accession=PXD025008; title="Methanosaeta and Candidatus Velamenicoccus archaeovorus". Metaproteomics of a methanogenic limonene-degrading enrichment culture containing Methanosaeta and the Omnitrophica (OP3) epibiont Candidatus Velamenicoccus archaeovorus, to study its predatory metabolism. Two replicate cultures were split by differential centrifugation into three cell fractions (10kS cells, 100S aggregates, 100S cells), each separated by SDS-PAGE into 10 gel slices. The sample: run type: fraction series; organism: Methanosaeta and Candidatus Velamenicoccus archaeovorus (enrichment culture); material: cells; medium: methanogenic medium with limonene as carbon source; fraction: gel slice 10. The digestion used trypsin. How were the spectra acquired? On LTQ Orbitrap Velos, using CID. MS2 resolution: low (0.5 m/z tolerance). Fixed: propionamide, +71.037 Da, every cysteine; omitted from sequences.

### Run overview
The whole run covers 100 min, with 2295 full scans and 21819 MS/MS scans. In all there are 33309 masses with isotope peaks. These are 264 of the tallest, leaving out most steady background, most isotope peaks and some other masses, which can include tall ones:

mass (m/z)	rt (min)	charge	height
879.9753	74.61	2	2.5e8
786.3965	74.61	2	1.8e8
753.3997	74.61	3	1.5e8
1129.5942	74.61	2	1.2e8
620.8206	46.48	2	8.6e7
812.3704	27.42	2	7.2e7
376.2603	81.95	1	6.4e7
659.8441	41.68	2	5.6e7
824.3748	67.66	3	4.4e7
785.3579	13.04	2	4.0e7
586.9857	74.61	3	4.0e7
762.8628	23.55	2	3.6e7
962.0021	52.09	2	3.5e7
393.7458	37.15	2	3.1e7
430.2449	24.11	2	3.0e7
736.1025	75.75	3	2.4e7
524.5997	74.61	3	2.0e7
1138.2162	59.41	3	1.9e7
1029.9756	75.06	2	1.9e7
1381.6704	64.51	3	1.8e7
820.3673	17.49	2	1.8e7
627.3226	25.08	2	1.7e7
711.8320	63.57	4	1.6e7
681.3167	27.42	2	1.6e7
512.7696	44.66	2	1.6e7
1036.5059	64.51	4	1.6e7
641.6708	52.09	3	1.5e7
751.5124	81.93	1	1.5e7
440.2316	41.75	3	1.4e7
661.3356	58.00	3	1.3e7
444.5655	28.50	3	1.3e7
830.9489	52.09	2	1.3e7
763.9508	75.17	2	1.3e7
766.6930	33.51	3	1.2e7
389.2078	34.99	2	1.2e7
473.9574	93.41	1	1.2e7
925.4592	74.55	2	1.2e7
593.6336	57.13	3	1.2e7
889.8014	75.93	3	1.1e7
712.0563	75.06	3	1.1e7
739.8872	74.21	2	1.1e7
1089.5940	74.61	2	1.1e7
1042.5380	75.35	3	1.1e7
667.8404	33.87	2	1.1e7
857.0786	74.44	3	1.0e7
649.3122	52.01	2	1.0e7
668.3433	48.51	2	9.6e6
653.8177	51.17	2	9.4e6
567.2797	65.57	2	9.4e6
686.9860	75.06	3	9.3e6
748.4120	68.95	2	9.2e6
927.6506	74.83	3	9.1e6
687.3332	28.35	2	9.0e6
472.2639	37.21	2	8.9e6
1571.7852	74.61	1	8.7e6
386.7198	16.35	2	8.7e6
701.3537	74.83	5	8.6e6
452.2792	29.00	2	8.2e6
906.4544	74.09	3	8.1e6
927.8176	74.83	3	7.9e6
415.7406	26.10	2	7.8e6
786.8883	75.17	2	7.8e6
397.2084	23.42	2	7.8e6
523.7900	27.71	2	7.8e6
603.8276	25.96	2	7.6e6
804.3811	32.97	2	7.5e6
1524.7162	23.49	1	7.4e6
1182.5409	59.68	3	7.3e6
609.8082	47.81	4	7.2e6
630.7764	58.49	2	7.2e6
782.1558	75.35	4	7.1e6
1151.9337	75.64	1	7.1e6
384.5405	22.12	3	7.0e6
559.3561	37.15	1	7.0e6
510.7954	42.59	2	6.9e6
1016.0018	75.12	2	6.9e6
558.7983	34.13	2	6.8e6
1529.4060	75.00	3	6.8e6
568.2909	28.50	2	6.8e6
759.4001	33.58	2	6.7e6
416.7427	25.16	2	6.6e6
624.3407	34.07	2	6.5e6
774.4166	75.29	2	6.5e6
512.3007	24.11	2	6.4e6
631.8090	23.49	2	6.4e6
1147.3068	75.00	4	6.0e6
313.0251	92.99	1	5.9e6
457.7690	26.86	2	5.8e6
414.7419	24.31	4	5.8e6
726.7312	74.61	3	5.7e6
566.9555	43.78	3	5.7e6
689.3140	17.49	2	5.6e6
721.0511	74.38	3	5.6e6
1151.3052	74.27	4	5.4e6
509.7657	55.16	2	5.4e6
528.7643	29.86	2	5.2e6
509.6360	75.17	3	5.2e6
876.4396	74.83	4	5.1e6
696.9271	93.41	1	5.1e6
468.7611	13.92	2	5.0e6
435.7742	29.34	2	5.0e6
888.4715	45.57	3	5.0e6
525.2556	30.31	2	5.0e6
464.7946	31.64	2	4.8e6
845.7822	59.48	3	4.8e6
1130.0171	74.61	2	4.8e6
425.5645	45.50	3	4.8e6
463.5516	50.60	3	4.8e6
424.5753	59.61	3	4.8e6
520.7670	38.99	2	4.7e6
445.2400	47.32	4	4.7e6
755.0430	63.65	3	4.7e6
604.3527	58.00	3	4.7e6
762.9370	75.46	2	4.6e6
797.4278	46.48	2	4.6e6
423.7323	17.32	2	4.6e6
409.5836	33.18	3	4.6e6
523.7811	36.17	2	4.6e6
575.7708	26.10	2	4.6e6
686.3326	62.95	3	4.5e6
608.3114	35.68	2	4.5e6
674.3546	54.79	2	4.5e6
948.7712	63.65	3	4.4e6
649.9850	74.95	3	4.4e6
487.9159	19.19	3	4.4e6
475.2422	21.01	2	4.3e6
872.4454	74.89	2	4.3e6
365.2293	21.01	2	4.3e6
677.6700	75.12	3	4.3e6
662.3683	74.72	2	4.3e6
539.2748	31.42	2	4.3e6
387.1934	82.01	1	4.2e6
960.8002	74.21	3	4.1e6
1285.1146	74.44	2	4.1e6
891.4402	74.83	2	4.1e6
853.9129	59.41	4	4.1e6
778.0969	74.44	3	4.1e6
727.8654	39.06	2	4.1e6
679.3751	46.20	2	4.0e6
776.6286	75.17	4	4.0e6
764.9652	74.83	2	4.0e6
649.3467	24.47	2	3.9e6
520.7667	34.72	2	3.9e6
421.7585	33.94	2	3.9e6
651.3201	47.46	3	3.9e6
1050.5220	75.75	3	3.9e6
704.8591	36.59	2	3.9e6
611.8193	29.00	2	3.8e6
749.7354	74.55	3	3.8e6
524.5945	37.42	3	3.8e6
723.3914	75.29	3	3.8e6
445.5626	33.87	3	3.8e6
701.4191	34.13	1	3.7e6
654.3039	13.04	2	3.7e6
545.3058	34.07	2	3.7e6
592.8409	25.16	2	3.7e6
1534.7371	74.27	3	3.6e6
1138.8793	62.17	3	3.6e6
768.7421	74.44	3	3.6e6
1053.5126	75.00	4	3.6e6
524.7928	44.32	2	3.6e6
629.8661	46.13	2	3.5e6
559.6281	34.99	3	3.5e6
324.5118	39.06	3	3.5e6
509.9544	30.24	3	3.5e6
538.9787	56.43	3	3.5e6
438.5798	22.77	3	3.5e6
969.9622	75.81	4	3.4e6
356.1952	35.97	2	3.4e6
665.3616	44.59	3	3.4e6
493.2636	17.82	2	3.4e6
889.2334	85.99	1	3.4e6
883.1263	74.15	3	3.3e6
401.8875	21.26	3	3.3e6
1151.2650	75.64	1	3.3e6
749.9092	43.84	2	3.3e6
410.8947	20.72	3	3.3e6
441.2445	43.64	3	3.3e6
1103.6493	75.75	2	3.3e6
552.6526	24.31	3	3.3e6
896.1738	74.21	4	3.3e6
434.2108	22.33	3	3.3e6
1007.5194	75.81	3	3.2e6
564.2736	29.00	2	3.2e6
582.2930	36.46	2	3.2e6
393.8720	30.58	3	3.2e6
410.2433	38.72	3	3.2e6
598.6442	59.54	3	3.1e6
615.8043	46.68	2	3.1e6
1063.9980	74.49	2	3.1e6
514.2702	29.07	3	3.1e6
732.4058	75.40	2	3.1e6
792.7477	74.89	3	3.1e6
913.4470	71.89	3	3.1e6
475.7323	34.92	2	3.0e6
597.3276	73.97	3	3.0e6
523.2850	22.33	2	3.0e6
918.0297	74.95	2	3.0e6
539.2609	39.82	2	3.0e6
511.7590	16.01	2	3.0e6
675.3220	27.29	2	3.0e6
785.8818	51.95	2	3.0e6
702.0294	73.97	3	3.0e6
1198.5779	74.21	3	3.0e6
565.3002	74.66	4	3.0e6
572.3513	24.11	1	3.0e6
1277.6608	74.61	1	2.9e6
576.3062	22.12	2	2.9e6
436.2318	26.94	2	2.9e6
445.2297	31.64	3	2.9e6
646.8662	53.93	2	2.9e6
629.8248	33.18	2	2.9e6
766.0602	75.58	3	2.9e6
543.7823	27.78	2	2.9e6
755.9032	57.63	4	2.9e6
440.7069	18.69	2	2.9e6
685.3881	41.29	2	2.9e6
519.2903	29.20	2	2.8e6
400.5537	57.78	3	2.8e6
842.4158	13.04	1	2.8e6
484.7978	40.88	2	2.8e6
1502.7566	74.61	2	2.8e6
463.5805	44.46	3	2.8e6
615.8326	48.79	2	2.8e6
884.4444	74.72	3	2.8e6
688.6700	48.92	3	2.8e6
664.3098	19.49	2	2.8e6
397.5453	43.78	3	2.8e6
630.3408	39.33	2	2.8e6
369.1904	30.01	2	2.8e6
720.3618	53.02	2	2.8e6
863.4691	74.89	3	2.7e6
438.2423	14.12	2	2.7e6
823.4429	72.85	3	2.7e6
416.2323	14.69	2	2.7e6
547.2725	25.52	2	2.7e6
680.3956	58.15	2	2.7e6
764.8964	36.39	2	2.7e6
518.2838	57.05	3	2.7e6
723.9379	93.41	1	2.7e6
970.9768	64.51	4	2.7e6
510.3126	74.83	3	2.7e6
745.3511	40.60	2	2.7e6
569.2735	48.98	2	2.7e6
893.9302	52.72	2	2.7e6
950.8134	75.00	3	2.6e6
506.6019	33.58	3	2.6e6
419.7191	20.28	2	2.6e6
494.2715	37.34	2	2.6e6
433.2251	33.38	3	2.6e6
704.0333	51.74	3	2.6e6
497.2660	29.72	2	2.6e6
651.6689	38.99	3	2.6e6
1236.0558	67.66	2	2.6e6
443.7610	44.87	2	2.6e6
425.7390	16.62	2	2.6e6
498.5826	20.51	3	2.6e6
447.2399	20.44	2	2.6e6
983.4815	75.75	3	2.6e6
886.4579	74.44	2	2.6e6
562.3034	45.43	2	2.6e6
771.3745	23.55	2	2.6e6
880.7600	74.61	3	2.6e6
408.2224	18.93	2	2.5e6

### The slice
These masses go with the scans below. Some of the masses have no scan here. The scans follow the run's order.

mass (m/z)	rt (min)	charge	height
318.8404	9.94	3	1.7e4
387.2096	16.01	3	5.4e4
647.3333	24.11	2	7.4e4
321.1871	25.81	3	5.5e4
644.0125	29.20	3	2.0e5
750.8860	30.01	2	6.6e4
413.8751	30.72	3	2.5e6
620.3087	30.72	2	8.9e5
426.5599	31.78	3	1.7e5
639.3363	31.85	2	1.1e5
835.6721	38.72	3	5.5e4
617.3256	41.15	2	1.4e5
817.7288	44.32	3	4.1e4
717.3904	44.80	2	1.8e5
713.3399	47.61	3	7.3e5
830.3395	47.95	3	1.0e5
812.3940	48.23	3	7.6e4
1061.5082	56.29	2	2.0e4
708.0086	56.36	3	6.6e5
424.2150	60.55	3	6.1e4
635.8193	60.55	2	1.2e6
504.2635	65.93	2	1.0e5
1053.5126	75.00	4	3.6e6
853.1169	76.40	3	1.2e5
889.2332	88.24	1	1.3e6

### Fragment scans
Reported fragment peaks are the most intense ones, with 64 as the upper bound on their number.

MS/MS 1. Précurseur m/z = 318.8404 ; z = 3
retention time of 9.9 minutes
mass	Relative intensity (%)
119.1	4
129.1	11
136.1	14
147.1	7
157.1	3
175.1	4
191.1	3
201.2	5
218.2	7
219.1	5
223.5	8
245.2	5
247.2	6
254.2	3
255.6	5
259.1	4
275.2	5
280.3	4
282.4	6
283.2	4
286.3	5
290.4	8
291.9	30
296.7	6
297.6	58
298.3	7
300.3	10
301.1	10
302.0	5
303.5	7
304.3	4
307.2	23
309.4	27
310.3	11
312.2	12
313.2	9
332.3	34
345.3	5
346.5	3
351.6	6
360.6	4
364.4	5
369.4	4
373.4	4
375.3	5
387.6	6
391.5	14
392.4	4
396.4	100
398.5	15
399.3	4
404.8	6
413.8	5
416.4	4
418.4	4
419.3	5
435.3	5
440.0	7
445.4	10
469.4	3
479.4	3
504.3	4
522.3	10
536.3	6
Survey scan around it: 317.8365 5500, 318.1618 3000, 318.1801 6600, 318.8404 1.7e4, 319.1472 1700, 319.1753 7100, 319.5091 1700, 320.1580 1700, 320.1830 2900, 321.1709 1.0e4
Fragment assignments:
y1: 147.1
y2: 218.2
y4: 445.4
y4(2+): 223.5
y7(2+): 396.4
b5(2+): 312.2
y1-H2O: 129.1
y3 or y6(2+): 332.3
imm. Y: 136.1
Proposed sequence: YKAM(+15.99)LNAK (0.99)

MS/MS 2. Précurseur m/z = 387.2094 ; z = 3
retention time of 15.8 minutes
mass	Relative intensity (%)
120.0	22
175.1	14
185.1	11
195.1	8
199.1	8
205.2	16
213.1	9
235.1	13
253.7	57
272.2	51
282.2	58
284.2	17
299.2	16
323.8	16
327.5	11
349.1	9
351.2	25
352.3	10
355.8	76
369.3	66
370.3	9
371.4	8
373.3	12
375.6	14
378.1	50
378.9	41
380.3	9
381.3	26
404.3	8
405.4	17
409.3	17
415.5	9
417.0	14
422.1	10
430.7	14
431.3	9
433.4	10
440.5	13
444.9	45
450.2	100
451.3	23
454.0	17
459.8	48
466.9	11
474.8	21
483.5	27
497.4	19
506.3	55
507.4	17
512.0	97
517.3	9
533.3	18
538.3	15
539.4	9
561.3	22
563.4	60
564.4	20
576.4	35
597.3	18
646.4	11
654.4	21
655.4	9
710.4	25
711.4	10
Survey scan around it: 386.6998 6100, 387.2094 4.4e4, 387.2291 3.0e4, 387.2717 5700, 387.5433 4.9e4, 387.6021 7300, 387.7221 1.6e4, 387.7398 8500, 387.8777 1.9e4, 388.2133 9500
Fragment assignments:
y1: 175.1
y2: 272.2
y3: 409.3
y4: 506.3
y4(2+): 253.7
y5: 563.4
y5(2+): 282.2
y6: 710.4
y6(2+): 355.8
y7(2+): 405.4
y9(2+): 483.5
y10(2+): 512.0
b2: 195.1
b4: 351.2
b5: 450.2
b6: 597.3
b6(2+): 299.2
b7: 654.4
b9(2+): 444.9
imm. F: 120.0
b5 iso1: 451.3
y4 iso1: 507.4
y5 iso1: 564.4
b7 iso1: 655.4
y6 iso1: 711.4
Proposed sequence: HGGVVFGPHPR (0.99)

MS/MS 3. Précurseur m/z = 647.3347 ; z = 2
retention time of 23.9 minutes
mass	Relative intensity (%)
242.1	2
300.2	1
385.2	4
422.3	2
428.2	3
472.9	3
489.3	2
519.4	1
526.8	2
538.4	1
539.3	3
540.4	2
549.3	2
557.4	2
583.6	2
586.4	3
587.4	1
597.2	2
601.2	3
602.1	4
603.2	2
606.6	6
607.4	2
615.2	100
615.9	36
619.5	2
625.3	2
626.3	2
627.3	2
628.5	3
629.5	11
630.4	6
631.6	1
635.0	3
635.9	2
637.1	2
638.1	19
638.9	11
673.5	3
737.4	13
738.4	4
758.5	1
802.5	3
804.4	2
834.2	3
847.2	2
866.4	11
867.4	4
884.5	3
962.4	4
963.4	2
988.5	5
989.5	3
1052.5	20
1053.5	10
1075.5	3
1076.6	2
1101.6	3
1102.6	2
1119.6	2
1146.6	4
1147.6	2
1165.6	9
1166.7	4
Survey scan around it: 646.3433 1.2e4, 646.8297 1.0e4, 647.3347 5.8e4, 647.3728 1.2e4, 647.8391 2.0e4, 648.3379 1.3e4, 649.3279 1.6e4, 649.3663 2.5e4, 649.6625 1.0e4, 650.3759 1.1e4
Fragment assignments:
y4: 549.3
y6: 737.4
y7: 866.4
y8: 1052.5
y8(2+): 526.8
y9: 1165.6
b3: 428.2
b4: 557.4
b9: 1119.6
b4-H2O: 539.3
b9-H2O: 1101.6
prec-H2O(2+): 638.1
y6 iso1: 738.4
y7 iso1: 867.4
y8 iso1: 1053.5
y9 iso1: 1166.7
Proposed sequence: KLWESTQM(+15.99)VR (0.99)

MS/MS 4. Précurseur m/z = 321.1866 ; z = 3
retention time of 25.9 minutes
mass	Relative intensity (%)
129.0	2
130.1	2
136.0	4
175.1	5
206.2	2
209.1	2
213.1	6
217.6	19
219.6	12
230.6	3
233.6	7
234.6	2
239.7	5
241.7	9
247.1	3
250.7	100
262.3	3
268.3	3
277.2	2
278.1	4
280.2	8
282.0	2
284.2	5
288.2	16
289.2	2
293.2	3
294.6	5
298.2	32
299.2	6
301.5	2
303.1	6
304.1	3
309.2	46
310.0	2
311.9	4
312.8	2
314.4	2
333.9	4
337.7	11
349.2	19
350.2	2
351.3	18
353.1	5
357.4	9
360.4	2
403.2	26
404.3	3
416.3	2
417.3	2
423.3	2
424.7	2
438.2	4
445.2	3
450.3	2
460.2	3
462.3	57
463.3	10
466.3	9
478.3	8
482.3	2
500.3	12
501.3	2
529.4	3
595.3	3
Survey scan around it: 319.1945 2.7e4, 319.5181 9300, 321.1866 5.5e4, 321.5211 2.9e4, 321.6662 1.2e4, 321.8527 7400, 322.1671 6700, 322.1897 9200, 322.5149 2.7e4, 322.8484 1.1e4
Fragment assignments:
y1: 175.1
y2: 288.2
y3: 403.2
y4: 500.3
y4(2+): 250.7
b4: 462.3
b5(2+): 280.2
b6(2+): 337.7
y4-H2O(2+): 241.7
imm. Y: 136.0
y3 iso1: 404.3
b4 iso1: 463.3
y4 iso1: 501.3
Proposed sequence: KIGYPDIR (0.99)

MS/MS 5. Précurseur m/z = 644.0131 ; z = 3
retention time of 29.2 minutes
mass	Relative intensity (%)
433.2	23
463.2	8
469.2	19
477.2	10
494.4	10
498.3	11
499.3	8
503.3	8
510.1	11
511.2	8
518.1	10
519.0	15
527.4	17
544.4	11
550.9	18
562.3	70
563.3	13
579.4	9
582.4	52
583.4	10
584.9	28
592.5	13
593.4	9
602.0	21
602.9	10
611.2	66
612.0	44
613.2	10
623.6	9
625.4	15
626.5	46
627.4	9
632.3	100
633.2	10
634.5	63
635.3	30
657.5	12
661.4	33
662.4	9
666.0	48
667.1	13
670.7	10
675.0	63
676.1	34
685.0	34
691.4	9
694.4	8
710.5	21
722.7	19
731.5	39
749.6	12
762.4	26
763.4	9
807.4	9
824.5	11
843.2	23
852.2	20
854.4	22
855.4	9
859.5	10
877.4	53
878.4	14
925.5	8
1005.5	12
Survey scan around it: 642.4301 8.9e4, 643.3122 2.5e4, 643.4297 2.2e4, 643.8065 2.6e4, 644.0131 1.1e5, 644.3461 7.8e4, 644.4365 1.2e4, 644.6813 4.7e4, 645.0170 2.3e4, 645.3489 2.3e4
Fragment assignments:
y4: 433.2
y5: 562.3
y6: 661.4
y7: 762.4
y8: 877.4
y9: 1005.5
y9(2+): 503.3
y12(2+): 675.0
y13(2+): 731.5
y15(2+): 852.2
b4: 469.2
b5: 582.4
b6: 710.5
b7: 824.5
b8: 925.5
b8(2+): 463.2
b9(2+): 527.4
b10(2+): 584.9
b12(2+): 685.0
b13(2+): 749.6
b7-NH3: 807.4
b11-H2O(2+): 626.5
y11(2+) or y16(3+): 611.2
y5 iso1: 563.3
b5 iso1: 583.4
y6 iso1: 662.4
y7 iso1: 763.4
y8 iso1: 878.4
Proposed sequence: VKQIIQNTQDTVESQAK (0.99)

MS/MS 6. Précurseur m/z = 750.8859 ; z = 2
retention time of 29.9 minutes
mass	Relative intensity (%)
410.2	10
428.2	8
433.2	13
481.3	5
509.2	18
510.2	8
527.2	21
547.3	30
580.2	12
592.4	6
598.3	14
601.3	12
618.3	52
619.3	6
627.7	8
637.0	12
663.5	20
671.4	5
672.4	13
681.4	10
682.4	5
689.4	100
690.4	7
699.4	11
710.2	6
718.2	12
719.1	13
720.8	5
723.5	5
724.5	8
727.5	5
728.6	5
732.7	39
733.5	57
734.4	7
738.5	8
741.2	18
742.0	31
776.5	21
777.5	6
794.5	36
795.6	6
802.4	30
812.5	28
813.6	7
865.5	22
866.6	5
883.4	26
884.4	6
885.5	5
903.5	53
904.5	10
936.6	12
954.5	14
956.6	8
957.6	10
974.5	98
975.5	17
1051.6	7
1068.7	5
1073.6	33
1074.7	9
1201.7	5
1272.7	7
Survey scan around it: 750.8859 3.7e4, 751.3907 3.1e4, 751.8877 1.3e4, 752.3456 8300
Fragment assignments:
y4: 433.2
y5: 547.3
y6: 618.3
y7: 689.4
y8: 802.4
y9: 903.5
y10: 974.5
y11: 1073.6
y12: 1201.7
y13: 1272.7
y13(2+): 637.0
b4: 428.2
b5: 527.2
b6: 598.3
b7: 699.4
b8: 812.5
b9: 883.4
b10: 954.5
b11: 1068.7
y7-NH3: 672.4
y10-H2O: 956.6
y10-NH3: 957.6
b4-H2O: 410.2
b5-H2O: 509.2
b7-H2O: 681.4
b8-H2O: 794.5
b9-H2O: 865.5
b10-H2O: 936.6
b11-NH3: 1051.6
y6-NH3 or y12(2+): 601.3
prec-H2O(2+): 742.0
y6 iso1: 619.3
y7 iso1: 690.4
b8 iso1: 813.6
b9 iso1: 884.4
y9 iso1: 904.5
y10 iso1: 975.5
y11 iso1: 1074.7
Proposed sequence: EVAQVATIAANGDNK (0.99)

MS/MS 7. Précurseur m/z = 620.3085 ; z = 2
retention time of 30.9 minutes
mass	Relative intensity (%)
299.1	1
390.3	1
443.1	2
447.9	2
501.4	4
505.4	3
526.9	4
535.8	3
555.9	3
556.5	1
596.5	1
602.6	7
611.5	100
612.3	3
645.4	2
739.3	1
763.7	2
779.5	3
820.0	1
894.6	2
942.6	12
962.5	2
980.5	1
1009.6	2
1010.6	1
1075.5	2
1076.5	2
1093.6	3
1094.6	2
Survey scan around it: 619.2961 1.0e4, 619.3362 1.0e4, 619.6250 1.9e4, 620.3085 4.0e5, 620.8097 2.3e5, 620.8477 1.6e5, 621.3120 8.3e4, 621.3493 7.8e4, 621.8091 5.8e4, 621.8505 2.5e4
Fragment assignments:
y4: 501.4
y6: 779.5
y8(2+): 505.4
y9(2+): 555.9
b6: 739.3
b8: 980.5
b8-H2O: 962.5
b9-H2O: 1075.5
prec-H2O(2+): 611.5
Proposed sequence: ETDDYDKIIK (0.99)

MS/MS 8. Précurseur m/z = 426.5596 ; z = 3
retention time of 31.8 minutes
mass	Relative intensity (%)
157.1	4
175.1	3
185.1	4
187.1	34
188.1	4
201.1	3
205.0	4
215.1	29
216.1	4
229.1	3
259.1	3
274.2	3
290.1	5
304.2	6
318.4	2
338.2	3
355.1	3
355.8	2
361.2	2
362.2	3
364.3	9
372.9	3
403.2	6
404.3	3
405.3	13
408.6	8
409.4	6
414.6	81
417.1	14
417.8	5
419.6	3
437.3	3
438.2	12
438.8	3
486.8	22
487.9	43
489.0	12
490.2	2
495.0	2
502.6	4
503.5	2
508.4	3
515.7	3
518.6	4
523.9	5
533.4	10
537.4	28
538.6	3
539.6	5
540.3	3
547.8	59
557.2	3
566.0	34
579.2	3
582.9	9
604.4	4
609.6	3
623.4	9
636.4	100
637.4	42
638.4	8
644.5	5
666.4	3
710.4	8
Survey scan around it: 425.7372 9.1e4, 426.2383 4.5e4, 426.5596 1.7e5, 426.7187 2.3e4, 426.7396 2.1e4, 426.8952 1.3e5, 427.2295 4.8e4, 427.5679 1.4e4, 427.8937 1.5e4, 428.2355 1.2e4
Fragment assignments:
y1: 175.1
y2: 290.1
y3: 405.3
y7(2+): 438.2
y8(2+): 487.9
y9(2+): 537.4
y10(2+): 566.0
b2: 205.0
b3: 304.2
b4: 403.2
b2-H2O: 187.1
Proposed sequence: FGVVSINRDDR (0.90) or KLWESTQMVR (0.05)

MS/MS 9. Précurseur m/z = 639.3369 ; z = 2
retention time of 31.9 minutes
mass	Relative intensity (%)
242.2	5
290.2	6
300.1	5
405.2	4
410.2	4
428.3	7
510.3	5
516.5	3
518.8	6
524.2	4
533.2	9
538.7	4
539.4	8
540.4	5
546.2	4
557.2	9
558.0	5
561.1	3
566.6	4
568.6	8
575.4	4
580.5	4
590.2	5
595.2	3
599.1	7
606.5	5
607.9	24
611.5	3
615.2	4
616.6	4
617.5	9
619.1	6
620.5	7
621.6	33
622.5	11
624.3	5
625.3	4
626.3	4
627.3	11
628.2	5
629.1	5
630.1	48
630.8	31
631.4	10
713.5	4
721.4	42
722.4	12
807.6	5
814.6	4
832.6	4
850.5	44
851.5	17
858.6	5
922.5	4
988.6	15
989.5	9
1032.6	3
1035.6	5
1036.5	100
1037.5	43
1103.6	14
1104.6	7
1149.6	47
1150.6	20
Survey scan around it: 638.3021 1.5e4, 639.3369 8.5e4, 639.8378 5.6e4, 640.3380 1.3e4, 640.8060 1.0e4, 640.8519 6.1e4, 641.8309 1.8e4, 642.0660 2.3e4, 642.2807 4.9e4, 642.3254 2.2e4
Against scan 3, the neutral mass is about 16.00 Da lighter. Shared peaks include scan 3's b3 and b4. Shifted by that mass: that scan's b9 to 1103.6, y4 to 533.2, y6 to 721.4, y7 to 850.5, y8 to 1036.5.
Fragment assignments:
y3: 405.2
y4: 533.2
y6: 721.4
y7: 850.5
y8: 1036.5
y8(2+): 518.8
y9: 1149.6
y9(2+): 575.4
b2: 242.2
b3: 428.3
b4: 557.2
b9: 1103.6
b3-H2O: 410.2
b4-H2O: 539.4
b5-NH3: 627.3
prec-H2O(2+): 630.1
b5-NH3 iso1: 628.2
y6 iso1: 722.4
y7 iso1: 851.5
y8 iso1: 1037.5
b9 iso1: 1104.6
y9 iso1: 1150.6
Proposed sequence: KLWESTQMVR (0.99)

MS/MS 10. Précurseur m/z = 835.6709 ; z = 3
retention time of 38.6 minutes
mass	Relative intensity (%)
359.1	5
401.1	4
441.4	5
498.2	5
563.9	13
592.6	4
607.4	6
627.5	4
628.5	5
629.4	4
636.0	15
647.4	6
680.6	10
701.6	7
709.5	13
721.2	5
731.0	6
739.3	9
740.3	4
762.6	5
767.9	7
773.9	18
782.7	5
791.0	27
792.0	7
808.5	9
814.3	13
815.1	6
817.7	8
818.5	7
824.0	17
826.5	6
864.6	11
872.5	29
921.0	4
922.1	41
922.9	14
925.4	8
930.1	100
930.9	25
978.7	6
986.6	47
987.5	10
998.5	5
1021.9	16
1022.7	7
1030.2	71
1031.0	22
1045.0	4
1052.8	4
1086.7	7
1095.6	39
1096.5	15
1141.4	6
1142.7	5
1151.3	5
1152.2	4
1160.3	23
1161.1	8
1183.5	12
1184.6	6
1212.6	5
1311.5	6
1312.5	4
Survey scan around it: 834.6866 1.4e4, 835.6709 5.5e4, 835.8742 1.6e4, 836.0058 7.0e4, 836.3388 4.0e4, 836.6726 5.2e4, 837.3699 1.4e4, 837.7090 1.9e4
Fragment assignments:
y3: 401.1
y10(2+): 563.9
y11(2+): 607.4
y12(2+): 636.0
y13(2+): 709.5
y14(2+): 791.0
y15(2+): 872.5
y16(2+): 930.1
y17(2+): 986.6
y18(2+): 1030.2
y19(2+): 1095.6
y20(2+): 1160.3
y20(3+): 773.9
b6: 647.4
b8: 925.4
b13(2+): 739.3
Proposed sequence: GEEMSIDYYM(+15.99)GSPM(+15.99)ASEGHPER (0.98)

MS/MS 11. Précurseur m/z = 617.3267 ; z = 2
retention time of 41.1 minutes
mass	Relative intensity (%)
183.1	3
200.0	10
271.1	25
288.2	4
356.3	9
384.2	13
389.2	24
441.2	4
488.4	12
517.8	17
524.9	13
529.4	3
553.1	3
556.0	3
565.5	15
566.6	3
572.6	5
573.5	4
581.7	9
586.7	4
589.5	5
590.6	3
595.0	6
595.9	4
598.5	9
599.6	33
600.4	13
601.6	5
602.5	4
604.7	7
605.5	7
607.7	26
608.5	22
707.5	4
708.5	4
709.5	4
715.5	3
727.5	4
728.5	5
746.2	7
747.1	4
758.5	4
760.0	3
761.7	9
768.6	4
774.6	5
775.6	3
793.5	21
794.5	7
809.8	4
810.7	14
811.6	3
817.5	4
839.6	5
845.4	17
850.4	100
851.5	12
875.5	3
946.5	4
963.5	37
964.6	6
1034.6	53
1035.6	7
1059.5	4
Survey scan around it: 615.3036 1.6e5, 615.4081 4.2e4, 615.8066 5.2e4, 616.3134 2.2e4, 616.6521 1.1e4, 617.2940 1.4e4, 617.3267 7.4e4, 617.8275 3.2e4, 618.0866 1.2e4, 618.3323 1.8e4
Fragment assignments:
y2: 288.2
y3: 389.2
y4: 488.4
y6: 793.5
y7: 850.4
y8: 963.5
y9: 1034.6
y9(2+): 517.8
b2: 200.0
b3: 271.1
b4: 384.2
b5: 441.2
b7: 746.2
b8: 845.4
b10: 1059.5
b2-NH3: 183.1
a4: 356.3
y6 iso1: 794.5
y7 iso1: 851.5
y8 iso1: 964.6
y9 iso1: 1035.6
Proposed sequence: AQAIGCMVTLR (0.99)

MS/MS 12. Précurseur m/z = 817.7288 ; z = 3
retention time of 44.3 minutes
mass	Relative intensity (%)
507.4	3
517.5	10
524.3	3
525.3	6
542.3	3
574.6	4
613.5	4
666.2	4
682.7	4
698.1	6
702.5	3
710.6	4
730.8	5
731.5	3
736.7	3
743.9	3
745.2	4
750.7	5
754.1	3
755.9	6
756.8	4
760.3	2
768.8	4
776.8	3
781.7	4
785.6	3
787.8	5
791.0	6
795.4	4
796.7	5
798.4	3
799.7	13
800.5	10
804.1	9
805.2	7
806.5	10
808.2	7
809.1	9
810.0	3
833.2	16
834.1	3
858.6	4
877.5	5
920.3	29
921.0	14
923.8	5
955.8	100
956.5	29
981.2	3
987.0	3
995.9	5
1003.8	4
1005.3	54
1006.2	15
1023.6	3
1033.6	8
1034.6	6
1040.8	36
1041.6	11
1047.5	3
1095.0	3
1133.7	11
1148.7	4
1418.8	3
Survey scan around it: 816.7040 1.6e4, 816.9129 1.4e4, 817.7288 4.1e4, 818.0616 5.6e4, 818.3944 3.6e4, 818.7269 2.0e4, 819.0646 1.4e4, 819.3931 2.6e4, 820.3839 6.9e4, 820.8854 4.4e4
Fragment assignments:
y9: 1033.6
y10: 1148.7
y12(2+): 698.1
y15(2+): 804.1
y16(2+): 833.2
y17(2+): 920.3
y18(2+): 955.8
y19(2+): 1005.3
y20(2+): 1040.8
b6: 542.3
b15: 1418.8
b6-H2O: 524.3
y9(2+) or y14(3+): 517.5
y9 iso1: 1034.6
Proposed sequence: GEGQAVACGGGVFVDPENIGTM(+15.99)KK (0.90)

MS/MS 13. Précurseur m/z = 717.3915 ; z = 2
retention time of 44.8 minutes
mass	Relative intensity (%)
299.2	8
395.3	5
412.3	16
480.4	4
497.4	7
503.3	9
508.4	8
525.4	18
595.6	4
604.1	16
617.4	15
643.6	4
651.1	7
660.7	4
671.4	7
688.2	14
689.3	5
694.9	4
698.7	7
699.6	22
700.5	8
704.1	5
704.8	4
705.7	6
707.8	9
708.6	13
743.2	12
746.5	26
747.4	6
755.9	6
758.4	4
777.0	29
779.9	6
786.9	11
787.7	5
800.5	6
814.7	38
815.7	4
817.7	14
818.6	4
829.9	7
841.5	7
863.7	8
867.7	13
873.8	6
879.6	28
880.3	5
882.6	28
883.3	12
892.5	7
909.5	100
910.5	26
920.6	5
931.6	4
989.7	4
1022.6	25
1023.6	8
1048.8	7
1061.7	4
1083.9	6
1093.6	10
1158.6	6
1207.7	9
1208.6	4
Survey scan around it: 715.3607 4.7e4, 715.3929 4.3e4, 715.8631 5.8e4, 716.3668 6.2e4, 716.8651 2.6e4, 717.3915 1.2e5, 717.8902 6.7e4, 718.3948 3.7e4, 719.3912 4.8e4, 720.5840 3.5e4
Fragment assignments:
y5: 503.3
y6: 617.4
y7: 746.5
y8: 909.5
y9: 1022.6
y10: 1093.6
y11: 1207.7
b4: 412.3
b5: 525.4
b8: 931.6
b11: 1158.6
y8-NH3: 892.5
b4-NH3: 395.3
b5-NH3: 508.4
b6-NH3: 671.4
b7-NH3: 800.5
a5: 497.4
prec-H2O(2+): 708.6
y7 iso1: 747.4
y8 iso1: 910.5
y9 iso1: 1023.6
y11 iso1: 1208.6
Proposed sequence: LLNAIYENGGITR (0.99)

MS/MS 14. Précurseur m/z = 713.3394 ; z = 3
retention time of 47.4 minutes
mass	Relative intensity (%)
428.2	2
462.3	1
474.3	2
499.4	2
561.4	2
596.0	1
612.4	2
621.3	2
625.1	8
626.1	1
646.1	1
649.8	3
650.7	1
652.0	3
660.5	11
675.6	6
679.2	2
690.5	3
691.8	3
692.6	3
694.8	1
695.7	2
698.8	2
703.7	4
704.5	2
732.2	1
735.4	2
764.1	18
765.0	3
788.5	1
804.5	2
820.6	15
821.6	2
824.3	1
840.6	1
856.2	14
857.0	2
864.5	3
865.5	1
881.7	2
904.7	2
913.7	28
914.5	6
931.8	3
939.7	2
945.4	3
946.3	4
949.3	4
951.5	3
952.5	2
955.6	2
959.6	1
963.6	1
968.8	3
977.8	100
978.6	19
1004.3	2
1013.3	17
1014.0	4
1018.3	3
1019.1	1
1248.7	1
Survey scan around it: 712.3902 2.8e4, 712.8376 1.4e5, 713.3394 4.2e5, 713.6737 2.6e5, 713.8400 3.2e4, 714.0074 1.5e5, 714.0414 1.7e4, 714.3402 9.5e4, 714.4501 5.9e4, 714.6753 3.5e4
Fragment assignments:
y10(2+): 649.8
y12(2+): 764.1
y13(2+): 820.6
y14(2+): 856.2
y15(2+): 913.7
y17(2+): 977.8
y18(2+): 1013.3
b5: 428.2
Proposed sequence: LAGADALIDM(+15.99)NFQEDKENK (0.99)

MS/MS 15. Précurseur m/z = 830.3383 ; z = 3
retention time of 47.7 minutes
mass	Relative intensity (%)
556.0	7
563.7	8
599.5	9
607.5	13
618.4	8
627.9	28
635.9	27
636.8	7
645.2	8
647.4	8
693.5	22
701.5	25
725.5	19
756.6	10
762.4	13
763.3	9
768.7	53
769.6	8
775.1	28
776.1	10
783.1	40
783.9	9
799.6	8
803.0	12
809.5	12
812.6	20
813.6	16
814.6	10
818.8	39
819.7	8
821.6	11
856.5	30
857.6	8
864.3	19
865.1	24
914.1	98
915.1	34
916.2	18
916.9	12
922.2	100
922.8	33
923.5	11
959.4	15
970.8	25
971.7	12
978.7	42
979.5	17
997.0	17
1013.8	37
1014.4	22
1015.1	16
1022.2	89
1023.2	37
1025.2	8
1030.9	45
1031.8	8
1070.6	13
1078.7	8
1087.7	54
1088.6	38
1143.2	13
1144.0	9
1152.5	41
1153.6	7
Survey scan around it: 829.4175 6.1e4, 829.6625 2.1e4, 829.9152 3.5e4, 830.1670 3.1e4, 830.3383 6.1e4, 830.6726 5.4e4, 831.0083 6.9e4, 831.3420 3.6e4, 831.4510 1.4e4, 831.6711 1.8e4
Against scan 10, this peptide measures about 16.00 Da lighter. Shared peaks include scan 10's b6, y10(2+), y11(2+) and y12(2+). Shifted by that mass, divided by the ion's charge: that scan's y13(2+) to 701.5, y14(2+) to 783.1, y16(2+) to 922.2, y17(2+) to 978.7, y18(2+) to 1022.2.
Fragment assignments:
y10(2+): 563.7
y11(2+): 607.5
y12(2+): 635.9
y13(2+): 701.5
y14(2+): 783.1
y16(2+): 922.2
y17(2+): 978.7
y18(2+): 1022.2
y19(2+): 1087.7
y20(3+): 768.7
b6: 647.4
b7 or y20-H2O(3+): 762.4
y15(2+) or y8-H2O: 864.3
Proposed sequence: GEEMSIDYYMGSPM(+15.99)ASEGHPER (0.65) or GEEMSIDYYM(+15.99)GSPMASEGHPER (0.20)

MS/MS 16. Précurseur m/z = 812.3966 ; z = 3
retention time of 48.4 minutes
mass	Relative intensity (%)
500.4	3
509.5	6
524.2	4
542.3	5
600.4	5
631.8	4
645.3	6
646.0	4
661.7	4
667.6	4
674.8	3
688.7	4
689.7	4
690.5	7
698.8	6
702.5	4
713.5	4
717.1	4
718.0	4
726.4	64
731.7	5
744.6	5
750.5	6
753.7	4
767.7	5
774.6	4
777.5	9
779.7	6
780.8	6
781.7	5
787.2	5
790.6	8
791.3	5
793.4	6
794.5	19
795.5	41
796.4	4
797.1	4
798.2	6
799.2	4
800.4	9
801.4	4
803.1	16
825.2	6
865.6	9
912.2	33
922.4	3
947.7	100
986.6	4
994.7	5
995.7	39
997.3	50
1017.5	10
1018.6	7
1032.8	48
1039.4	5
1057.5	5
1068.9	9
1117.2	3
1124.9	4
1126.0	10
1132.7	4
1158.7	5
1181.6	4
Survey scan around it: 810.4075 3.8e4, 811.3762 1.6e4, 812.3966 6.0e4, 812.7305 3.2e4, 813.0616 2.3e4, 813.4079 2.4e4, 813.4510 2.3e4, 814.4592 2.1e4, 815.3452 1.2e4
Against scan 12, the neutral mass is about 16.00 Da lighter. Shared peaks include scan 12's b6. Moved by the same mass, divided by the ion's charge: that scan's y9 to 1017.5, y10 to 1132.7, y17(2+) to 912.2, y18(2+) to 947.7, y19(2+) to 997.3.
Fragment assignments:
y9: 1017.5
y10: 1132.7
y17(2+): 912.2
y18(2+): 947.7
y19(2+): 997.3
y20(2+): 1032.8
b6: 542.3
b12: 1057.5
y9 iso1: 1018.6
Proposed sequence: GEGQAVACGGGVFVDPENIGTMKK (0.99)

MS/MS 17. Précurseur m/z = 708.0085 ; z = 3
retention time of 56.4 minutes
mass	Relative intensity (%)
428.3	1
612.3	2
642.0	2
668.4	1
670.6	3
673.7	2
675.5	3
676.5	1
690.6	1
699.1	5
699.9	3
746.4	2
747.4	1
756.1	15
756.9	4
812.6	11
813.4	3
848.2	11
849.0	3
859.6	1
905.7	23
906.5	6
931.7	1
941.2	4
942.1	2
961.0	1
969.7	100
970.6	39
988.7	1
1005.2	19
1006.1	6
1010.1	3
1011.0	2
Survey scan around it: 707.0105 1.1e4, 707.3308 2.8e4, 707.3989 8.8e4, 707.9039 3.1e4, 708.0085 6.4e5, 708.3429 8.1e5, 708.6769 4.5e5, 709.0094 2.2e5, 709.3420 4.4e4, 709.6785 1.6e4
Against scan 14, the neutral mass is about 15.99 Da lighter. Shifted by that mass, divided by the ion's charge: that scan's y12(2+) to 756.1, y13(2+) to 812.6, y14(2+) to 848.2, y15(2+) to 905.7, y17(2+) to 969.7.
Fragment assignments:
y11(2+): 699.1
y12(2+): 756.1
y13(2+): 812.6
y14(2+): 848.2
y15(2+): 905.7
y16(2+): 941.2
y17(2+): 969.7
y18(2+): 1005.2
y18(3+): 670.6
Proposed sequence: LAGADALIDMNFQEDKENK (0.99)

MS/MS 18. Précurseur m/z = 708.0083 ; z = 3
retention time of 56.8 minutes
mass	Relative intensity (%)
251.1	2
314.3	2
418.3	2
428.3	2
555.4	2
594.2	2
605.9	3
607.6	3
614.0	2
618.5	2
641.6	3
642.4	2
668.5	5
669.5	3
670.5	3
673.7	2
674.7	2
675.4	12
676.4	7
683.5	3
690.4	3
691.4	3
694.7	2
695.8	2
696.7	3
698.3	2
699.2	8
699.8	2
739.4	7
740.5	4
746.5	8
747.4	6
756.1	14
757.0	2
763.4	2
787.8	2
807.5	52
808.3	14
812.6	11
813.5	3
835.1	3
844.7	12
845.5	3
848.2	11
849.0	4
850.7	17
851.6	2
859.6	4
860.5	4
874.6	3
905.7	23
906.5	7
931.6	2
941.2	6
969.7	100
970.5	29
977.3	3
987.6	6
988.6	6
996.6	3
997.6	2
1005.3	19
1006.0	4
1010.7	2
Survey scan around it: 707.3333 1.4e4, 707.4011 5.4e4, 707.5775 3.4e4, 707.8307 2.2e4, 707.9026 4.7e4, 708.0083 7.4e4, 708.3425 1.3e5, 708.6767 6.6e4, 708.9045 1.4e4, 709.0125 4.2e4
The same precursor as scan 17 and at about the same time. The peaks in common include that scan's y11(2+), y12(2+), y13(2+), y14(2+), y15(2+), y17(2+) and y18(2+).
Fragment assignments:
y11(2+): 699.2
y12(2+): 756.1
y13(2+): 812.6
y14(2+): 848.2
y15(2+): 905.7
y17(2+): 969.7
y18(2+): 1005.3
b5: 428.3
Proposed sequence: LAGADALIDMNFQEDKENK (0.99)

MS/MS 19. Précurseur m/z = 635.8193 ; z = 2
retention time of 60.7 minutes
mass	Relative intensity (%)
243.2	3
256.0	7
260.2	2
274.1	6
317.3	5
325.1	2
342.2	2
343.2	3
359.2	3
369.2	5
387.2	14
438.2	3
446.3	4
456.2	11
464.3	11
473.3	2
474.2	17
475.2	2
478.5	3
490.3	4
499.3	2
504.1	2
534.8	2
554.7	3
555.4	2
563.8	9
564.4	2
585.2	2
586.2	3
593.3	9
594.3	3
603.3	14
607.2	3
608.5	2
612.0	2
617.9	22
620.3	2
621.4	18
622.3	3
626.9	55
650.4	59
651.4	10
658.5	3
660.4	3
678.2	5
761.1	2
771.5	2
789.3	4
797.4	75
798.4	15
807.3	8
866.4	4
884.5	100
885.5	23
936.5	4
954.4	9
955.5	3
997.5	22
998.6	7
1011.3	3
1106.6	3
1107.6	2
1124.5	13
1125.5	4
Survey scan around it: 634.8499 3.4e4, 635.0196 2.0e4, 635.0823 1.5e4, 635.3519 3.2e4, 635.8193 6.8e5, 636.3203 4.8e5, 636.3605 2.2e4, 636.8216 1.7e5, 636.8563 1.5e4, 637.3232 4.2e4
Fragment assignments:
y2: 260.2
y3: 317.3
y4: 464.3
y5: 593.3
y6: 650.4
y7: 797.4
y8: 884.5
y9: 997.5
y9(2+): 499.3
y10(2+): 563.8
y11(2+): 607.2
b3: 274.1
b4: 387.2
b5: 474.2
b6: 621.4
b7: 678.2
b8: 807.3
b9: 954.4
b10: 1011.3
b11: 1124.5
y2-NH3: 243.2
y8-H2O: 866.4
b3-H2O: 256.0
b4-H2O: 369.2
b5-H2O: 456.2
b6-H2O: 603.3
b7-H2O: 660.4
b8-H2O: 789.3
b9-H2O: 936.5
b11-H2O: 1106.6
a4: 359.2
prec-H2O(2+): 626.9
b5 iso1: 475.2
y5 iso1: 594.3
b6 iso1: 622.3
y6 iso1: 651.4
y7 iso1: 798.4
y8 iso1: 885.5
b9 iso1: 955.5
y9 iso1: 998.6
b11-H2O iso1: 1107.6
b11 iso1: 1125.5
Proposed sequence: GSELSFGEFGLK (0.99)

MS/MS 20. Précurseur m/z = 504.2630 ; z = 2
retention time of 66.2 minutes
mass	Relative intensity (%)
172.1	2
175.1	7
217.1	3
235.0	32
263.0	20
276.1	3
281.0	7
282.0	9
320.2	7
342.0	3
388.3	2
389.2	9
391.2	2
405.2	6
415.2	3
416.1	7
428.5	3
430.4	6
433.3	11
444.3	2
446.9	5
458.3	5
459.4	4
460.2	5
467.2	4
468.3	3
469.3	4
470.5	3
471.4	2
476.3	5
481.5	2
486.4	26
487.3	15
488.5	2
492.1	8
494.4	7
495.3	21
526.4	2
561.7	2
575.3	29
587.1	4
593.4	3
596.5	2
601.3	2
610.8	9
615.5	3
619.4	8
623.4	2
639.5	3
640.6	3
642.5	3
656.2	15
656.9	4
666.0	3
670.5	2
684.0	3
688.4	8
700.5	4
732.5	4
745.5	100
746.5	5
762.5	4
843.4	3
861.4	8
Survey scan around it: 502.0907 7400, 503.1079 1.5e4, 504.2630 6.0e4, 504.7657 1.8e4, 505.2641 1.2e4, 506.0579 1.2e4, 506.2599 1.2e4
Fragment assignments:
y2: 276.1
y3: 389.2
y4: 575.3
y5: 688.4
y6: 745.5
b2: 263.0
b3: 320.2
b4: 433.3
b5: 619.4
b6: 732.5
b7: 861.4
b4-H2O: 415.2
b5-H2O: 601.3
b7-H2O: 843.4
a2: 235.0
prec-H2O(2+): 495.3
y6 iso1: 746.5
Proposed sequence: DFGLWLEK (0.99)

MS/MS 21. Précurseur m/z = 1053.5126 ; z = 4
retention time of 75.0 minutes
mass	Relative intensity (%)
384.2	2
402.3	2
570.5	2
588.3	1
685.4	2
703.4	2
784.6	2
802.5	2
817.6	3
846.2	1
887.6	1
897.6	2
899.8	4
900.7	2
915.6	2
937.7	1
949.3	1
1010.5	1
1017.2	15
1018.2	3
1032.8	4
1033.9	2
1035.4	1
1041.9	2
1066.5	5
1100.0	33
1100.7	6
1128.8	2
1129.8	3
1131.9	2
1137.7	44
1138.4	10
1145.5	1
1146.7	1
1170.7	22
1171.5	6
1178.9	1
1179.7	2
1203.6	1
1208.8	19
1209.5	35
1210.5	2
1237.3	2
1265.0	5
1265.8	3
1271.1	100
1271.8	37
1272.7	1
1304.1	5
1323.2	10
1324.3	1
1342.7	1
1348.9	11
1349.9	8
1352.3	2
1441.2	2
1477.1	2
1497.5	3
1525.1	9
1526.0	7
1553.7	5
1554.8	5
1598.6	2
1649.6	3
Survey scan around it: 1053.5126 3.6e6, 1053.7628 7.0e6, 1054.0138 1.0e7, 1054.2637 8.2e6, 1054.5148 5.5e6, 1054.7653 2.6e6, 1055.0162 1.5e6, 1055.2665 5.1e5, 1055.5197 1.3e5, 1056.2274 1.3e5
Fragment assignments:
y7: 817.6
y13: 1553.7
y17(2+): 1032.8
y22(2+): 1348.9
y26(2+): 1525.1
y26(3+): 1017.2
y27(2+): 1598.6
y28(3+): 1100.0
y29(3+): 1137.7
y31(3+): 1208.8
y32(3+): 1271.1
b9: 915.6
b22(2+): 1179.7
b22-H2O(2+) or y30(3+): 1170.7
y13 iso1: 1554.8
Proposed sequence: TGSGVWDVLTFPAAIPKDYEPLYHPDYVFDQVEQADK (0.90)

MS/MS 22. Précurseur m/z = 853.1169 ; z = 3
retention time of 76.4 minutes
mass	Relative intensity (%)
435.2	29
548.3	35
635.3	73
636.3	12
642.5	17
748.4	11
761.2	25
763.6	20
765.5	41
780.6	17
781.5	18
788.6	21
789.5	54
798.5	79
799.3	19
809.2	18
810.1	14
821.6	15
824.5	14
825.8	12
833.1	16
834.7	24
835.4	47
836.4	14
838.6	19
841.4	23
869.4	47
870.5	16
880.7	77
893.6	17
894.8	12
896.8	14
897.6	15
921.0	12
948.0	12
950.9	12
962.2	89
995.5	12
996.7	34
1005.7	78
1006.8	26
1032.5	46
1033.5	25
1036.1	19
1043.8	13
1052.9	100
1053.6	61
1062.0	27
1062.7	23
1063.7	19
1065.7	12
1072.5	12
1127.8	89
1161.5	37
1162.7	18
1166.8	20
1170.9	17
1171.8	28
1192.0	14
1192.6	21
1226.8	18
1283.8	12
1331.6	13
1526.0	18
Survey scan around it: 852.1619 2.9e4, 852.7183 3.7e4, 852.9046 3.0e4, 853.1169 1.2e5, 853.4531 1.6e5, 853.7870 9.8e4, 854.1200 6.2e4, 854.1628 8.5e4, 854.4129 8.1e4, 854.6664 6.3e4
Fragment assignments:
y3: 435.2
y4: 548.3
y5: 635.3
y6: 798.5
y7: 869.4
y8: 1032.5
y9: 1161.5
y11: 1331.6
y14(2+): 833.1
y16(2+): 896.8
y19(2+): 1052.9
b7: 765.5
b9: 893.6
b12: 1226.8
b13: 1283.8
b13(2+): 642.5
b15: 1526.0
b15(2+): 763.6
b17(2+): 880.7
b18(2+): 962.2
b19(2+): 1005.7
b20(2+): 1062.0
b21(2+): 1127.8
b22(2+): 1192.0
b19-H2O(2+): 996.7
y5 iso1: 636.3
y6 iso1: 799.3
y7 iso1: 870.5
b9 iso1: 894.8
y8 iso1: 1033.5
Proposed sequence: IIINPTIGALGYGLEYAYSIMER (0.99)

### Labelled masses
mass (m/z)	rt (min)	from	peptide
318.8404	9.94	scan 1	YKAM(+15.99)LNAK
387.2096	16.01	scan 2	HGGVVFGPHPR
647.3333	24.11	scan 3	KLWESTQM(+15.99)VR
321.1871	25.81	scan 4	KIGYPDIR
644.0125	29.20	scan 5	VKQIIQNTQDTVESQAK
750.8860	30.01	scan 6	EVAQVATIAANGDNK
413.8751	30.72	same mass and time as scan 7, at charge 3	ETDDYDKIIK
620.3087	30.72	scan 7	ETDDYDKIIK
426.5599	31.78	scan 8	FGVVSINRDDR
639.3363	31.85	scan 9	KLWESTQMVR
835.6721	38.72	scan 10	GEEMSIDYYM(+15.99)GSPM(+15.99)ASEGHPER
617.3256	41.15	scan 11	AQAIGCMVTLR
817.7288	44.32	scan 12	GEGQAVACGGGVFVDPENIGTM(+15.99)KK
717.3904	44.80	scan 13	LLNAIYENGGITR
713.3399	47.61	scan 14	LAGADALIDM(+15.99)NFQEDKENK
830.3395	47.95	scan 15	GEEMSIDYYMGSPM(+15.99)ASEGHPER (site uncertain)
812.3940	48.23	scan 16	GEGQAVACGGGVFVDPENIGTMKK
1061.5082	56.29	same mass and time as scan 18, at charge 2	LAGADALIDMNFQEDKENK
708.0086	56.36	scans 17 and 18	LAGADALIDMNFQEDKENK
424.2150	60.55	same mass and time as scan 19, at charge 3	GSELSFGEFGLK
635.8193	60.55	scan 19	GSELSFGEFGLK
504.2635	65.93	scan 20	DFGLWLEK
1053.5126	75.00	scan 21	TGSGVWDVLTFPAAIPKDYEPLYHPDYVFDQVEQADK
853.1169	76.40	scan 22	IIINPTIGALGYGLEYAYSIMER
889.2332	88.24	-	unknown